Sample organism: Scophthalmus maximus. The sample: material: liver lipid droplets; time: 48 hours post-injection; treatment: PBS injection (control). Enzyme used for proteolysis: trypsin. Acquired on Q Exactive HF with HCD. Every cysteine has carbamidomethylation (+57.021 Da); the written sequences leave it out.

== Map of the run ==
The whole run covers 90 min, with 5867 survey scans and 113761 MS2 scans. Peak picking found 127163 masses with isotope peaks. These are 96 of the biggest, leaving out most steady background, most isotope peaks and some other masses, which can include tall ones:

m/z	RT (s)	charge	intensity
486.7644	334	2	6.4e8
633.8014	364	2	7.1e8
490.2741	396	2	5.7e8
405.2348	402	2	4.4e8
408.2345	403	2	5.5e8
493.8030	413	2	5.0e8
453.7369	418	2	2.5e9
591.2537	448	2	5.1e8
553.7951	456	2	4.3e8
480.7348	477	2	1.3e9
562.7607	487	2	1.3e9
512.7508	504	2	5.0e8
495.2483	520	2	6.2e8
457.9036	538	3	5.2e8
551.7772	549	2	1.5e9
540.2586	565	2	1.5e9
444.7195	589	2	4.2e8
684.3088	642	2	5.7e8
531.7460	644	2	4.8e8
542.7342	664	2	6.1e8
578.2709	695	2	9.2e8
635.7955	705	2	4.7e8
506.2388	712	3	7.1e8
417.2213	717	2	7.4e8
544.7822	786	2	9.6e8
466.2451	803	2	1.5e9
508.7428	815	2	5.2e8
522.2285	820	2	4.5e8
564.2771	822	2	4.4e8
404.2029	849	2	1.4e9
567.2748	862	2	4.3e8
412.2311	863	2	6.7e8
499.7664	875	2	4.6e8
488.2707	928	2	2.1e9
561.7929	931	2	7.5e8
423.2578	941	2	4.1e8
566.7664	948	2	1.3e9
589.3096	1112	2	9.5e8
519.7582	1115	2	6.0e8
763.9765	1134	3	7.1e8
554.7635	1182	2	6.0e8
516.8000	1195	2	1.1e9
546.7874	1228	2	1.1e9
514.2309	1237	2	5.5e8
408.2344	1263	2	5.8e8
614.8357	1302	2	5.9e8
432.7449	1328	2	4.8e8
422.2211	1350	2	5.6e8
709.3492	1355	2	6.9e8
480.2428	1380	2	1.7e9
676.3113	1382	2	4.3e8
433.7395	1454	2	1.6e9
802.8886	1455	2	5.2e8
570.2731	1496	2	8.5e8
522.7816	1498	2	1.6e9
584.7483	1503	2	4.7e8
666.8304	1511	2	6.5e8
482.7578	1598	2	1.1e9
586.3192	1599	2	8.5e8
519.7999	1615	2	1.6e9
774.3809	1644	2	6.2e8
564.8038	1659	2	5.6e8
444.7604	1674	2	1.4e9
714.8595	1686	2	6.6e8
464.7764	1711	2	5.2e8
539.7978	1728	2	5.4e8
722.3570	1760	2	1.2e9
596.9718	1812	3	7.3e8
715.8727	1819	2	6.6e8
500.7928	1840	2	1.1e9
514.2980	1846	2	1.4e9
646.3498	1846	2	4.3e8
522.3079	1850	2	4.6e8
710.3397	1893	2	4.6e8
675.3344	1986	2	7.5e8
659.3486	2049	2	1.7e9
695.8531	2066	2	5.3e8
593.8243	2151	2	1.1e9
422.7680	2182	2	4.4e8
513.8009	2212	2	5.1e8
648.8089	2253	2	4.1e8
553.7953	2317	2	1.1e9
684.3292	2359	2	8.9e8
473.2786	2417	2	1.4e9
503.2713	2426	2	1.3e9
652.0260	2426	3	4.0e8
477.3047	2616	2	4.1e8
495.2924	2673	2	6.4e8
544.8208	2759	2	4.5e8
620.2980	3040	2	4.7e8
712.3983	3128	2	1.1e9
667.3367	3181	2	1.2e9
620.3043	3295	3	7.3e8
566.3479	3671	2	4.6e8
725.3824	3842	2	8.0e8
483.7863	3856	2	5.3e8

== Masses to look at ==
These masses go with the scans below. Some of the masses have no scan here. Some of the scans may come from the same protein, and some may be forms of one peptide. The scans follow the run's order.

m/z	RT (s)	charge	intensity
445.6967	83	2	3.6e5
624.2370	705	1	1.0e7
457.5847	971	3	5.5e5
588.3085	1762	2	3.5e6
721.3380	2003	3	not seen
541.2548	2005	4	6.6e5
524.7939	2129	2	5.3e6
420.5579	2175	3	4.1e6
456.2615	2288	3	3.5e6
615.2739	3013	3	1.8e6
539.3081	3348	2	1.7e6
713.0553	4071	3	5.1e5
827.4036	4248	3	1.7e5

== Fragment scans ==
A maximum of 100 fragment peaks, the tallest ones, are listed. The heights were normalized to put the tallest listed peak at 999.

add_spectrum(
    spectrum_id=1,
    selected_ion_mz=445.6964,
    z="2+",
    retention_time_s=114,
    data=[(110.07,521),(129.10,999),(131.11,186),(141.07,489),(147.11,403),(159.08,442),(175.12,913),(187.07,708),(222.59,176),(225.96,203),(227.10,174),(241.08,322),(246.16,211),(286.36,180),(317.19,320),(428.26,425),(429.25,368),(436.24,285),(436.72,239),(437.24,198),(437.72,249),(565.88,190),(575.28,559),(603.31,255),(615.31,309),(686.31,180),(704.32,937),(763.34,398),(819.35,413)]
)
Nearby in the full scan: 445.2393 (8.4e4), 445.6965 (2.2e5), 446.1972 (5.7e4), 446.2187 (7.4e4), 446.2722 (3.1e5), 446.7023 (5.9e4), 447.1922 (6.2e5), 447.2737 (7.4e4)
Annotation: 159.08 = a2, 175.12 = y1, 187.07 = b2, 246.16 = y2, 317.19 = y3, 575.28 = y5, 686.31 = y6-H2O, 704.32 = y6, 819.35 = y7
Suggested sequence: ADEEEAAR (95%)
From: Putative apolipoprotein E-like (SMAX5B_013335, A0A2U9B4W7)

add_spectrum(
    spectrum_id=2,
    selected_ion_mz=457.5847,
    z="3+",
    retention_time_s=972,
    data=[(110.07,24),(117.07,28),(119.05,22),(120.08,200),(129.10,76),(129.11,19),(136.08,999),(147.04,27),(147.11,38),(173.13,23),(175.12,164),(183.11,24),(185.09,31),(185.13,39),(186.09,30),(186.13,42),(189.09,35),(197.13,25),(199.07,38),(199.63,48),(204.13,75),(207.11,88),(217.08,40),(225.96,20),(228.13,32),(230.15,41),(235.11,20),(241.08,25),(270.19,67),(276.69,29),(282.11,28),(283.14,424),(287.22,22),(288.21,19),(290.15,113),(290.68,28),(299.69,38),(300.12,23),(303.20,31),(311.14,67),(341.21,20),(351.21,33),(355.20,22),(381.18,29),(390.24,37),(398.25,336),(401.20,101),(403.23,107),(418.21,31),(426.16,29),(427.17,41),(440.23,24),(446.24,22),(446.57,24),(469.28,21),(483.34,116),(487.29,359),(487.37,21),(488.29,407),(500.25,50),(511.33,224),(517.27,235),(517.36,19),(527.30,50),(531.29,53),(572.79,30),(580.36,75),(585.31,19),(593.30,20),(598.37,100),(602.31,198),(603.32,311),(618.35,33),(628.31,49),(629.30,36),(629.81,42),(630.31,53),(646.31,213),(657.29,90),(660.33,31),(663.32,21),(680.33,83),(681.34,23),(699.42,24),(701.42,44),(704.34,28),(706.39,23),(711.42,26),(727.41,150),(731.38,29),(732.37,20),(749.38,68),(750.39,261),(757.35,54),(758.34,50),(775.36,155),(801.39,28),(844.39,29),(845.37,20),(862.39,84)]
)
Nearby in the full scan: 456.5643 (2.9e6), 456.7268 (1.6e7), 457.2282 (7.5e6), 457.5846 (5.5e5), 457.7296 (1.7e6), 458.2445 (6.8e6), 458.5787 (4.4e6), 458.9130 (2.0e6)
Annotation: 129.11 = R immonium, 175.12 = y1, 199.63 = b3++, 270.19 = b2, 290.15 = y2, 398.25 = b3, 418.21 = y3, 527.30 = b4, 531.29 = y4, 660.33 = y5, 711.42 = b6, 731.38 = y6
Suggested sequence: LRQELAELQDR (90%)
From: Putative apolipoprotein E-like (SMAX5B_013335, A0A2U9B4W7)
Probable second peptide in the scan: YFDPSVGK, 2+, precursor 456.73. Ions: 147.11 = y1, 204.13 = y2, 303.20 = y3, 311.14 = b2, 390.24 = y4, 426.16 = b3, 487.29 = y5, 602.31 = y6, 749.38 = y7

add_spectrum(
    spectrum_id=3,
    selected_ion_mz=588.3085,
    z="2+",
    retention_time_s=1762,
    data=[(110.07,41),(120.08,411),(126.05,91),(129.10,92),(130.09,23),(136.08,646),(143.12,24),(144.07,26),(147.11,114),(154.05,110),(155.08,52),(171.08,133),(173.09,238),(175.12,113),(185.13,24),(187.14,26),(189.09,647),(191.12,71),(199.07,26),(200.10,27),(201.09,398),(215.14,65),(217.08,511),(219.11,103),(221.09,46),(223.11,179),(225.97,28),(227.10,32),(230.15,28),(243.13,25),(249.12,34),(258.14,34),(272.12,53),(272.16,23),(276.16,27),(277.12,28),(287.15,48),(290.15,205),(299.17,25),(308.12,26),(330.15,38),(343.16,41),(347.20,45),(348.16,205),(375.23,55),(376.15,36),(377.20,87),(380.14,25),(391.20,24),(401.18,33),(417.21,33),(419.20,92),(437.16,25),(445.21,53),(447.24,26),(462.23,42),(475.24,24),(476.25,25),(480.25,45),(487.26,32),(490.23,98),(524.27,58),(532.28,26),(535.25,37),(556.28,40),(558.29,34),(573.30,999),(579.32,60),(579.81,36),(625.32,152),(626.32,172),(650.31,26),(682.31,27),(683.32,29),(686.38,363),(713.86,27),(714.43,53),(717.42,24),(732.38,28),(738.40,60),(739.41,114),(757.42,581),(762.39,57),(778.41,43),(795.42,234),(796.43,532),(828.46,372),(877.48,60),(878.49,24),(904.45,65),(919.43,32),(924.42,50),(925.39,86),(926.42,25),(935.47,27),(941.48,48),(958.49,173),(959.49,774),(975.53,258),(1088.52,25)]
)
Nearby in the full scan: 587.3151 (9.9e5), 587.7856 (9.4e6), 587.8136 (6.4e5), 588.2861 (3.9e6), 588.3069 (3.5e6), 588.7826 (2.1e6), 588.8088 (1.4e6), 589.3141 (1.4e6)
Annotation: 120.08 = F immonium, 173.09 = a2, 175.12 = y1, 201.09 = b2, 287.15 = y5++, 290.15 = internal FAA, 330.15 = b3-H2O, 347.20 = y3, 348.16 = b3, 391.20 = a4, 401.18 = b4-H2O, 419.20 = b4, 462.23 = a5, 476.25 = y4, 490.23 = b5, 556.28 = y5-NH3, 573.30 = y5, 686.38 = y6, 739.41 = y7-H2O, 757.42 = y7, 828.46 = y8, 958.49 = y9-NH3, 975.53 = y9
Suggested sequence: AEFAALPETAR (99%)
From: Putative apolipoprotein E-like (SMAX5B_013335, A0A2U9B4W7)

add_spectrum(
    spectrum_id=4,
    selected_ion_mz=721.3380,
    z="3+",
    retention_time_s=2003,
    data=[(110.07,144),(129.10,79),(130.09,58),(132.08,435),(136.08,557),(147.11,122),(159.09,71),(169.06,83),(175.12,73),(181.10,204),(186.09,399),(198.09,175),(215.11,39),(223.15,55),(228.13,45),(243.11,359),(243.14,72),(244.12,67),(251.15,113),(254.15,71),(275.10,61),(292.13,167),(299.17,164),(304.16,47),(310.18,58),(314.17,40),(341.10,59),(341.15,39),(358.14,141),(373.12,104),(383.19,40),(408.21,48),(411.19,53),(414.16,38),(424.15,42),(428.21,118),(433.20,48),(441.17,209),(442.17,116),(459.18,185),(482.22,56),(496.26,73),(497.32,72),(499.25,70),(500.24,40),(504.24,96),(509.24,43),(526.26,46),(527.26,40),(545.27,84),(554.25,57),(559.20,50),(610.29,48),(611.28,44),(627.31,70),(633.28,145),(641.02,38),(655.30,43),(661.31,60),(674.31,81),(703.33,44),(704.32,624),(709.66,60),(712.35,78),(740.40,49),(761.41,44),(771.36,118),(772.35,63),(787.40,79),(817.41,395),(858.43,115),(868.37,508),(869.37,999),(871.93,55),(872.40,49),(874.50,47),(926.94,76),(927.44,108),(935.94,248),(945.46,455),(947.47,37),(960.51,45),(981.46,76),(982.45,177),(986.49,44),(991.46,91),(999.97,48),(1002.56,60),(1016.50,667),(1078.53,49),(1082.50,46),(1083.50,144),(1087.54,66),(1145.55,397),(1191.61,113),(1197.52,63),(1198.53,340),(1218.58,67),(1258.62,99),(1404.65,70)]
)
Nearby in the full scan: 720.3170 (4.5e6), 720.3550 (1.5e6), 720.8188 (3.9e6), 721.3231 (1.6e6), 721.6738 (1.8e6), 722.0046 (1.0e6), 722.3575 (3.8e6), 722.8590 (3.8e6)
Annotation: 110.07 = H immonium, 129.10 = y1-H2O, 130.09 = y1-NH3, 136.08 = Y immonium, 147.11 = y1, 159.09 = W immonium, 275.10 = b2-NH3, 292.13 = b2, 408.21 = y4, 527.26 = y5-H2O, 545.27 = y5, 674.31 = y6, 771.36 = y13++, 787.40 = y7, 858.43 = y8, 926.94 = y16-H2O++, 927.44 = y16-NH3++, 935.94 = y16++, 986.49 = y9, 991.46 = y17-NH3++, 999.97 = y17++, 1087.54 = y10, 1218.58 = y11, 1404.65 = y12
Suggested sequence: YQETVHWMTQALEHSSSK (99%)
From: Putative apolipoprotein E-like (SMAX5B_013335, A0A2U9B4W7)

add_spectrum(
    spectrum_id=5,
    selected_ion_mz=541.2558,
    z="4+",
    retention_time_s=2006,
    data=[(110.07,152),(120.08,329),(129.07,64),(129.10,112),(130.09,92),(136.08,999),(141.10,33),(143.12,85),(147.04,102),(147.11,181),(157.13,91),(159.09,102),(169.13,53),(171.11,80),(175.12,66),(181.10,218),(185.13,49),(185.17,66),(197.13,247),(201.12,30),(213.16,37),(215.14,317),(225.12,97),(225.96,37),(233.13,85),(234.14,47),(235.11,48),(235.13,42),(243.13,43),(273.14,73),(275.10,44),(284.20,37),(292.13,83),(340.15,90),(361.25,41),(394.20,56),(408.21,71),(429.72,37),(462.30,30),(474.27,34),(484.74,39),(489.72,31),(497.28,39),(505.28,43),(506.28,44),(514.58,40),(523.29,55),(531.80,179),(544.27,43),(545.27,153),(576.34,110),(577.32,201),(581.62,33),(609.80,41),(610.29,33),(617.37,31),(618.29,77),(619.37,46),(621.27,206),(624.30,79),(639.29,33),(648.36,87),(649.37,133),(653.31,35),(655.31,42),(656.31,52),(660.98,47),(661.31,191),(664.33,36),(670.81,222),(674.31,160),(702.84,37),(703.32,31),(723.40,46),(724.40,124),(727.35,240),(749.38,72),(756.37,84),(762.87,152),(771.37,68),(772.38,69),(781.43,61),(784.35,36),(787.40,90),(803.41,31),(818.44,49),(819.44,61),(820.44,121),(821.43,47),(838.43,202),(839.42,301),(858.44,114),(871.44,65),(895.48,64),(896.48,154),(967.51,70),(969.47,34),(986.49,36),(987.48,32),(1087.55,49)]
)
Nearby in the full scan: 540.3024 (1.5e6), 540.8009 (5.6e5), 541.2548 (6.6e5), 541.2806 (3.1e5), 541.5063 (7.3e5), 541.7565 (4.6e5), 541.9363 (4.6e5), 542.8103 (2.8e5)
The same neutral mass as scan 4, at another charge and at about the same time. The peaks in common include that scan's y4, y5, y6, y7, y8, y9, y10 and y13++.
Annotation: 110.07 = H immonium, 129.10 = y1-H2O, 130.09 = y1-NH3, 136.08 = Y immonium, 147.11 = y1, 159.09 = W immonium, 273.14 = y5++, 275.10 = b2-NH3, 292.13 = b2, 394.20 = y7++, 408.21 = y4, 429.72 = y8++, 484.74 = y9-H2O++, 514.58 = y13+++, 544.27 = y10++, 545.27 = y5, 609.80 = y11++, 624.30 = y16+++, 656.31 = y6-H2O, 674.31 = y6, 702.84 = y12++, 771.37 = y13++, 787.40 = y7, 858.44 = y8, 969.47 = y9-NH3, 986.49 = y9, 1087.55 = y10
Suggested sequence: YQETVHWMTQALEHSSSK (99%)
From: Putative apolipoprotein E-like (SMAX5B_013335, A0A2U9B4W7)

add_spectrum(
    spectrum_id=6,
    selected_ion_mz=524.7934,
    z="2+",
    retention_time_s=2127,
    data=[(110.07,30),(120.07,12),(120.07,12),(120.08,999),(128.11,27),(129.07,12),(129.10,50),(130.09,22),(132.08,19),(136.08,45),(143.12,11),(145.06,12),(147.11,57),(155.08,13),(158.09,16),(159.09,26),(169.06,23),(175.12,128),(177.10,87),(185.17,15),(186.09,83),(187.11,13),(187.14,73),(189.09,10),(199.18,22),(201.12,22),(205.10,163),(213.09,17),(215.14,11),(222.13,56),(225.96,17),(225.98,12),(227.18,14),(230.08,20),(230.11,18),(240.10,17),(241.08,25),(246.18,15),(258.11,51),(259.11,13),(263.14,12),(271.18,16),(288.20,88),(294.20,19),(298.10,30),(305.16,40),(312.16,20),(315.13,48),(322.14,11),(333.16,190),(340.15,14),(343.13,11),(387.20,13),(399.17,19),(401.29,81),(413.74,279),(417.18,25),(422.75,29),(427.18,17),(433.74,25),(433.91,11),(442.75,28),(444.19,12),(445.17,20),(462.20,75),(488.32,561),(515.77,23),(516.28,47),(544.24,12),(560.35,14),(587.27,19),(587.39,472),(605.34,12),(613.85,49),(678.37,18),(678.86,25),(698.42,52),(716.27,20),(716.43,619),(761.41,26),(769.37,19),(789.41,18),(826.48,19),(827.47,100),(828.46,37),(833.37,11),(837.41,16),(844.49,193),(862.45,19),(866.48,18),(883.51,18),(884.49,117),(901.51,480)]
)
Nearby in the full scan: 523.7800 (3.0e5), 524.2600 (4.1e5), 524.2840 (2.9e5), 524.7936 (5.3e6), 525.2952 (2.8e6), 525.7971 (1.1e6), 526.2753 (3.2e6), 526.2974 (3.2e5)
Annotation: 120.08 = F immonium, 158.09 = y1-NH3, 175.12 = y1, 177.10 = a2, 186.09 = internal GQ, 187.11 = internal VS, 199.18 = internal LL-CO, 201.12 = internal SL, 205.10 = b2, 227.18 = internal LL, 230.11 = internal QE-CO, 240.10 = internal QE-H2O, 258.11 = internal QE, 271.18 = y2-NH3, 288.20 = y2, 294.20 = y5++, 305.16 = a3, 315.13 = internal GQE, 333.16 = b3, 401.29 = y3, 413.74 = y7-H2O++, 422.75 = y7++, 442.75 = y8-NH3++, 444.19 = b4-H2O, 445.17 = b4-NH3, 462.20 = b4, 488.32 = y4, 516.28 = precursor-NH3++, 544.24 = b5-NH3, 587.39 = y5, 698.42 = y6-H2O, 716.43 = y6, 826.48 = y7-H2O, 827.47 = y7-NH3, 844.49 = y7, 883.51 = y8-H2O, 884.49 = y8-NH3, 901.51 = y8
Suggested sequence: FGQEVSLLR (99%)
From: Putative apolipoprotein E-like (SMAX5B_013335, A0A2U9B4W7)

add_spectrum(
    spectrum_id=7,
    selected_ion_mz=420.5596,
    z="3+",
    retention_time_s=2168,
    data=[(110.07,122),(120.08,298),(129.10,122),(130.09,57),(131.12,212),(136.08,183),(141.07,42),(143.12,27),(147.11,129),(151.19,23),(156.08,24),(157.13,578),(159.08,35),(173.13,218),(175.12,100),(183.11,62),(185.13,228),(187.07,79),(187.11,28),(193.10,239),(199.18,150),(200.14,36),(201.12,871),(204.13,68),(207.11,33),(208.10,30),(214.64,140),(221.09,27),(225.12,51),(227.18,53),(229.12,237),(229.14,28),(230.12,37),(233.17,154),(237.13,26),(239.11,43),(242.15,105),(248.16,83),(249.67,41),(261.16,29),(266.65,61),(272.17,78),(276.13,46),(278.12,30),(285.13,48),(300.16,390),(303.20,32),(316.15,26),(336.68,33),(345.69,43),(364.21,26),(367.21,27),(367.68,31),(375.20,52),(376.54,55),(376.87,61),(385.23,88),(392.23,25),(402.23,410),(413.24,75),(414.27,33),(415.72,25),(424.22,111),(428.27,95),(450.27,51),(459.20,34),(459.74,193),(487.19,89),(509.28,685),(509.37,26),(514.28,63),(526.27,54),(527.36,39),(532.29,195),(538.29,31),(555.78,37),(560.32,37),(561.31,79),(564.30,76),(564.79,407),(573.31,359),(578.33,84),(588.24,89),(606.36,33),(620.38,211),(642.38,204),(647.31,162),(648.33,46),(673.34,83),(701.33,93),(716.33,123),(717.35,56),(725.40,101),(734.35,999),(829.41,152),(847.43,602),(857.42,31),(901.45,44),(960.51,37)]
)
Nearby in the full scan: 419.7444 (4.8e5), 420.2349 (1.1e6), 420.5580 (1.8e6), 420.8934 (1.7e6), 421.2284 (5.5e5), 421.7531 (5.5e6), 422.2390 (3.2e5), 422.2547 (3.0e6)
Annotation: 110.07 = H immonium, 120.08 = F immonium, 129.10 = y1-H2O, 130.09 = y1-NH3, 147.11 = y1, 157.13 = a2, 185.13 = b2, 248.16 = y2, 266.65 = y4++, 300.16 = b3, 316.15 = internal ISD, 367.21 = y3-H2O, 367.68 = y6++, 413.24 = b4, 424.22 = y7++, 487.19 = internal SDFH, 514.28 = y4-H2O, 532.29 = y4, 564.79 = y10-H2O++, 647.31 = y5, 716.33 = y6-H2O, 734.35 = y6, 829.41 = y7-H2O, 847.43 = y7, 960.51 = y8
Suggested sequence: LADIISDFHTK (99%)
From: Putative apolipoprotein E-like (SMAX5B_013335, A0A2U9B4W7)

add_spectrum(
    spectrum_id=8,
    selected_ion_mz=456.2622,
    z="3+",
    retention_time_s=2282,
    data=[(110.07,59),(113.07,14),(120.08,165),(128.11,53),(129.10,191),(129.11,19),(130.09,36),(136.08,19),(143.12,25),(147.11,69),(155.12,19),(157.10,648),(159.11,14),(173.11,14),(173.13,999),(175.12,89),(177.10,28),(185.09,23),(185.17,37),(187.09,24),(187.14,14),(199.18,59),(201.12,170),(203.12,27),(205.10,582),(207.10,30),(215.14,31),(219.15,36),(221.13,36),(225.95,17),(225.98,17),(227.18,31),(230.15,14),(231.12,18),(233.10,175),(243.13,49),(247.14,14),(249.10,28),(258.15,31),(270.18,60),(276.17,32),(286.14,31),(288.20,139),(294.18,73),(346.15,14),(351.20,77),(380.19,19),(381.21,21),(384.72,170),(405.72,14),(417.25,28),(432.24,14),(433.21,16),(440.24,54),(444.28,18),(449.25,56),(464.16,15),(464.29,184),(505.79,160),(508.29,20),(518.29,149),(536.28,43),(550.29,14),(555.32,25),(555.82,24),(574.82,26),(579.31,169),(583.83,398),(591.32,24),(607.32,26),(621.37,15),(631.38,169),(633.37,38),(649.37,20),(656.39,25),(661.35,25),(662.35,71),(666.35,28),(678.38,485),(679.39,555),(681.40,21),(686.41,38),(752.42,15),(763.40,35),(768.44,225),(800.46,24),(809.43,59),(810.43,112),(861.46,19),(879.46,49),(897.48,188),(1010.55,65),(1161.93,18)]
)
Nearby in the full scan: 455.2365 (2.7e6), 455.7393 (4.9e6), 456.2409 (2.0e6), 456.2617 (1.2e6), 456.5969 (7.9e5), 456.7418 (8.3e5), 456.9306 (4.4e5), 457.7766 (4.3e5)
Annotation: 110.07 = H immonium, 129.11 = R immonium, 173.13 = a2, 175.12 = y1, 201.12 = b2, 230.15 = a3, 258.15 = b3, 270.18 = internal GVI, 288.20 = y2, 380.19 = internal IEH, 384.72 = y6++, 417.25 = y3, 440.24 = y7-H2O++, 449.25 = y7++, 505.79 = y8++, 518.29 = y4, 555.32 = y9++, 574.82 = y10-H2O++, 583.83 = y10++, 631.38 = y5, 633.37 = y11++, 768.44 = y6, 879.46 = y7-H2O, 897.48 = y7, 1010.55 = y8
Suggested sequence: TVGVIEHLTEIR (99%)
From: Putative apolipoprotein E-like (SMAX5B_013335, A0A2U9B4W7)
Probable second peptide in the scan: TMVDLGFK, 2+, precursor 455.74. Ions: 147.11 = y1, 233.10 = b2, 294.18 = y2, 351.20 = y3, 464.29 = y4, 579.31 = y5, 678.38 = y6, 809.43 = y7

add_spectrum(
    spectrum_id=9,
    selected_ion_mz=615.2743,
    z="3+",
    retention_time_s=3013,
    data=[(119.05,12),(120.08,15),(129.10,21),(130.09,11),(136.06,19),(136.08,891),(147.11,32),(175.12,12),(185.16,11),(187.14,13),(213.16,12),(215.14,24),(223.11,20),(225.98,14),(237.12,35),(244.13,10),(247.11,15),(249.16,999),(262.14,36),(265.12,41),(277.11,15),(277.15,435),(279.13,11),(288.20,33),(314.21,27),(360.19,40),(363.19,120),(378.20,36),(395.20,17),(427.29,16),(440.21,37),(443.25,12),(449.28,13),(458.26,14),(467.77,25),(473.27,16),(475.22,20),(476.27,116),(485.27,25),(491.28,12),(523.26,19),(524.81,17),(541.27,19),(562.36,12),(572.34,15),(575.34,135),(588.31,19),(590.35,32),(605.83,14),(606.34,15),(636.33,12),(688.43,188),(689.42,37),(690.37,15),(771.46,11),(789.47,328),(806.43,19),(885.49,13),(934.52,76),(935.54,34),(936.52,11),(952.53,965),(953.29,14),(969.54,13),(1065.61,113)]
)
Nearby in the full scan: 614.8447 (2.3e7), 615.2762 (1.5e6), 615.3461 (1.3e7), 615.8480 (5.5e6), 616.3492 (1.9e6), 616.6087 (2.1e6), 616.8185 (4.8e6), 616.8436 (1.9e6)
Annotation: no assignments
Suggested sequence: unknown
A peptide near this m/z would explain some peaks: YLYTLVITDK, 2+, precursor 614.85. Ions: 147.11 = y1, 262.14 = y2, 277.15 = b2, 363.19 = y3, 476.27 = y4, 541.27 = b4, 575.34 = y5, 688.43 = y6, 789.47 = y7, 952.53 = y8, 1065.61 = y9

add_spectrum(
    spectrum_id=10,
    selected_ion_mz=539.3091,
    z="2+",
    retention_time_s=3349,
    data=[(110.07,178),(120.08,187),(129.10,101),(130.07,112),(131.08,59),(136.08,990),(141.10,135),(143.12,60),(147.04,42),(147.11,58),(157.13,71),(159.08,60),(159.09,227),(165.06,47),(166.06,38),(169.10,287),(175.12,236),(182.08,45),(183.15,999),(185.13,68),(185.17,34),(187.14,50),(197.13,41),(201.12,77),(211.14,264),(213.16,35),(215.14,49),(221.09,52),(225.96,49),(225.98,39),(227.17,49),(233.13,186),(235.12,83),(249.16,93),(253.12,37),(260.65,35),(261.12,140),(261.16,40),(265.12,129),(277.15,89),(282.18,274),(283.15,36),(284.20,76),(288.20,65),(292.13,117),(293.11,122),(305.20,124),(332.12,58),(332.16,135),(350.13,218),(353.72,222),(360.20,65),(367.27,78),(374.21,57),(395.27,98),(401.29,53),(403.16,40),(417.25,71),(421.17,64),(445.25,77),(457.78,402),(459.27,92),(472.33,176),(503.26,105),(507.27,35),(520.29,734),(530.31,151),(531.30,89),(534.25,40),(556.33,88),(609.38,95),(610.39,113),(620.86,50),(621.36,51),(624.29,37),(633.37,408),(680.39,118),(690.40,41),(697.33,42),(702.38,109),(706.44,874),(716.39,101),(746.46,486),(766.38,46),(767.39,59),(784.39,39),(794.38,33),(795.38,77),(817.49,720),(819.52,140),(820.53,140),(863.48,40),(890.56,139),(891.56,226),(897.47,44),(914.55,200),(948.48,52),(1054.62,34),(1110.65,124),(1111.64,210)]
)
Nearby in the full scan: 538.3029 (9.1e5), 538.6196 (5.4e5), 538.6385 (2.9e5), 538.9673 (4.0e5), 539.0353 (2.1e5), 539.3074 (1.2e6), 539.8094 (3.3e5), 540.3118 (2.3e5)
Annotation: 120.08 = F immonium, 136.08 = Y immonium, 175.12 = y1, 233.13 = a2, 260.65 = y4++, 261.12 = b2, 282.18 = internal PAL, 332.16 = b3, 395.27 = internal PALL, 417.25 = a4, 445.25 = b4, 457.78 = y8++, 503.26 = y4-NH3, 520.29 = y4, 530.31 = precursor-H2O++, 633.37 = y5, 746.46 = y6, 817.49 = y7, 914.55 = y8
Suggested sequence: YPALLPTFR (99%)
From: Eukaryotic translation initiation factor 2D (eif2d, A0A8D3CEJ4)

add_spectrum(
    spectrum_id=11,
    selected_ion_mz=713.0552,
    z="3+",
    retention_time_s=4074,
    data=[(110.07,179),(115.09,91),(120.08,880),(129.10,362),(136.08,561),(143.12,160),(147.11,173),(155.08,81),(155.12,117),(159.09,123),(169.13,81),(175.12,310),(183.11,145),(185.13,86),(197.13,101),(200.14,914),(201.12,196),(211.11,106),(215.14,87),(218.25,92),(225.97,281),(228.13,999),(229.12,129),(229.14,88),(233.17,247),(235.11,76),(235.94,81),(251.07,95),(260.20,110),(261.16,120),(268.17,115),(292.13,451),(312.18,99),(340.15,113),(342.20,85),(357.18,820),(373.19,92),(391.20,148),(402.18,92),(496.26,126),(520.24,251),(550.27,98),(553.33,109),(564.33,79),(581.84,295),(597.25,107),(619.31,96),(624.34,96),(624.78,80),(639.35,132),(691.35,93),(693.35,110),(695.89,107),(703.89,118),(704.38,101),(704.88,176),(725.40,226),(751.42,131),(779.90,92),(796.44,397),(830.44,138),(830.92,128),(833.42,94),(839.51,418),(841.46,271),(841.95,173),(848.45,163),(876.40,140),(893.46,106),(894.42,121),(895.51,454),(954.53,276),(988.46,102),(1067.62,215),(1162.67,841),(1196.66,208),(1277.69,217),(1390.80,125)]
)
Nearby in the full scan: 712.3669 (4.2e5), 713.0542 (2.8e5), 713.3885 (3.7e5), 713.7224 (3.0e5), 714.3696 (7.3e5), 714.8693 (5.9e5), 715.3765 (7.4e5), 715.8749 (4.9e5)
Annotation: 110.07 = H immonium, 136.08 = Y immonium, 175.12 = y1, 185.13 = internal AL, 200.14 = a2, 211.11 = b2-NH3, 228.13 = b2, 268.17 = internal PAV, 292.13 = internal YQ, 312.18 = y2, 340.15 = b3-NH3, 342.20 = internal LEV, 357.18 = b3, 391.20 = internal VYQ, 520.24 = internal EVYQ, 553.33 = y4, 581.84 = y11++, 619.31 = b5, 639.35 = y12++, 695.89 = y13++, 725.40 = y6, 751.42 = y14-NH3++, 796.44 = y7, 841.46 = y15++, 895.51 = y8, 1162.67 = y11, 1277.69 = y12, 1390.80 = y13
Suggested sequence: NLEVYQLDPAVVATALQHR (99%)
From: Eukaryotic translation initiation factor 2D (eif2d, A0A8D3CEJ4)

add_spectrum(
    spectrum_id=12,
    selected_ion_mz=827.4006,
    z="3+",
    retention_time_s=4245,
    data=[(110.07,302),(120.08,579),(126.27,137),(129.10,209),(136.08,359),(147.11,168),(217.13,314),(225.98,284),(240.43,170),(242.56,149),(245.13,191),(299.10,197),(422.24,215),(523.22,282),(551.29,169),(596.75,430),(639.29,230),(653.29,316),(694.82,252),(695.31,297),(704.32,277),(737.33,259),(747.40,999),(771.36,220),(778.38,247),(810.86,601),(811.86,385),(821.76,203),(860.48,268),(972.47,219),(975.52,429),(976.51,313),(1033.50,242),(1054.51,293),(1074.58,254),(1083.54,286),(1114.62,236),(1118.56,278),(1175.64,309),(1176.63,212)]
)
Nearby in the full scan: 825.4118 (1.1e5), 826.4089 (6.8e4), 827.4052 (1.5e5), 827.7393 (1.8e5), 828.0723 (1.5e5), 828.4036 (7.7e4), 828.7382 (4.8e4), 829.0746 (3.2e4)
Annotation: 110.07 = H immonium, 120.08 = F immonium, 129.10 = y1-H2O, 136.08 = Y immonium, 147.11 = y1, 217.13 = a2, 245.13 = b2, 422.24 = y3, 551.29 = y4, 596.75 = b10++, 653.29 = b11++, 694.82 = b12-H2O++, 695.31 = b12-H2O++ M+1, 747.40 = y6, 810.86 = b14++, 860.48 = y7, 975.52 = y8, 1054.51 = y17++, 1074.58 = y9, 1118.56 = y19++, 1175.64 = y10
Suggested sequence: FPAGPCFYHDITVDIPVEFQK (99%)
From: Secretory carrier-associated membrane protein (F2P81_009380, A0A2U9B9Q4)

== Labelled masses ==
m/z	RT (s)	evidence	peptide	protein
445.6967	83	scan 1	ADEEEAAR	Putative apolipoprotein E-like (A0A2U9B4W7)
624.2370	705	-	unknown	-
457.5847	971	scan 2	LRQELAELQDR	Putative apolipoprotein E-like (A0A2U9B4W7)
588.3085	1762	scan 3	AEFAALPETAR	Putative apolipoprotein E-like (A0A2U9B4W7)
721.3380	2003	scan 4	YQETVHWMTQALEHSSSK	Putative apolipoprotein E-like (A0A2U9B4W7)
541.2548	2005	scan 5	YQETVHWMTQALEHSSSK	Putative apolipoprotein E-like (A0A2U9B4W7)
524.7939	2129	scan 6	FGQEVSLLR	Putative apolipoprotein E-like (A0A2U9B4W7)
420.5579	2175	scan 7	LADIISDFHTK	Putative apolipoprotein E-like (A0A2U9B4W7)
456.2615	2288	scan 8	TVGVIEHLTEIR	Putative apolipoprotein E-like (A0A2U9B4W7)
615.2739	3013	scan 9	unknown	-
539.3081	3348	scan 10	YPALLPTFR	eif2d
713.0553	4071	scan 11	NLEVYQLDPAVVATALQHR	eif2d
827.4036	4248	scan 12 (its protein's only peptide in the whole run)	FPAGPCFYHDITVDIPVEFQK	Secretory carrier-associated membrane protein (A0A2U9B9Q4) (rests on one peptide)

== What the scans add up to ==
- Scans 1, 2, 3, 4, 5, 6, 7 and 8: 7 peptides of Putative apolipoprotein E-like (SMAX5B_013335, A0A2U9B4W7). These scans cover residues 92-102, 164-212, 218-226 and 238-248 of its 329 residues.
- Scans 10 and 11: 2 peptides of Eukaryotic translation initiation factor 2D (eif2d, A0A8D3CEJ4). These scans cover residues 89-97 and 520-538 of its 595 residues.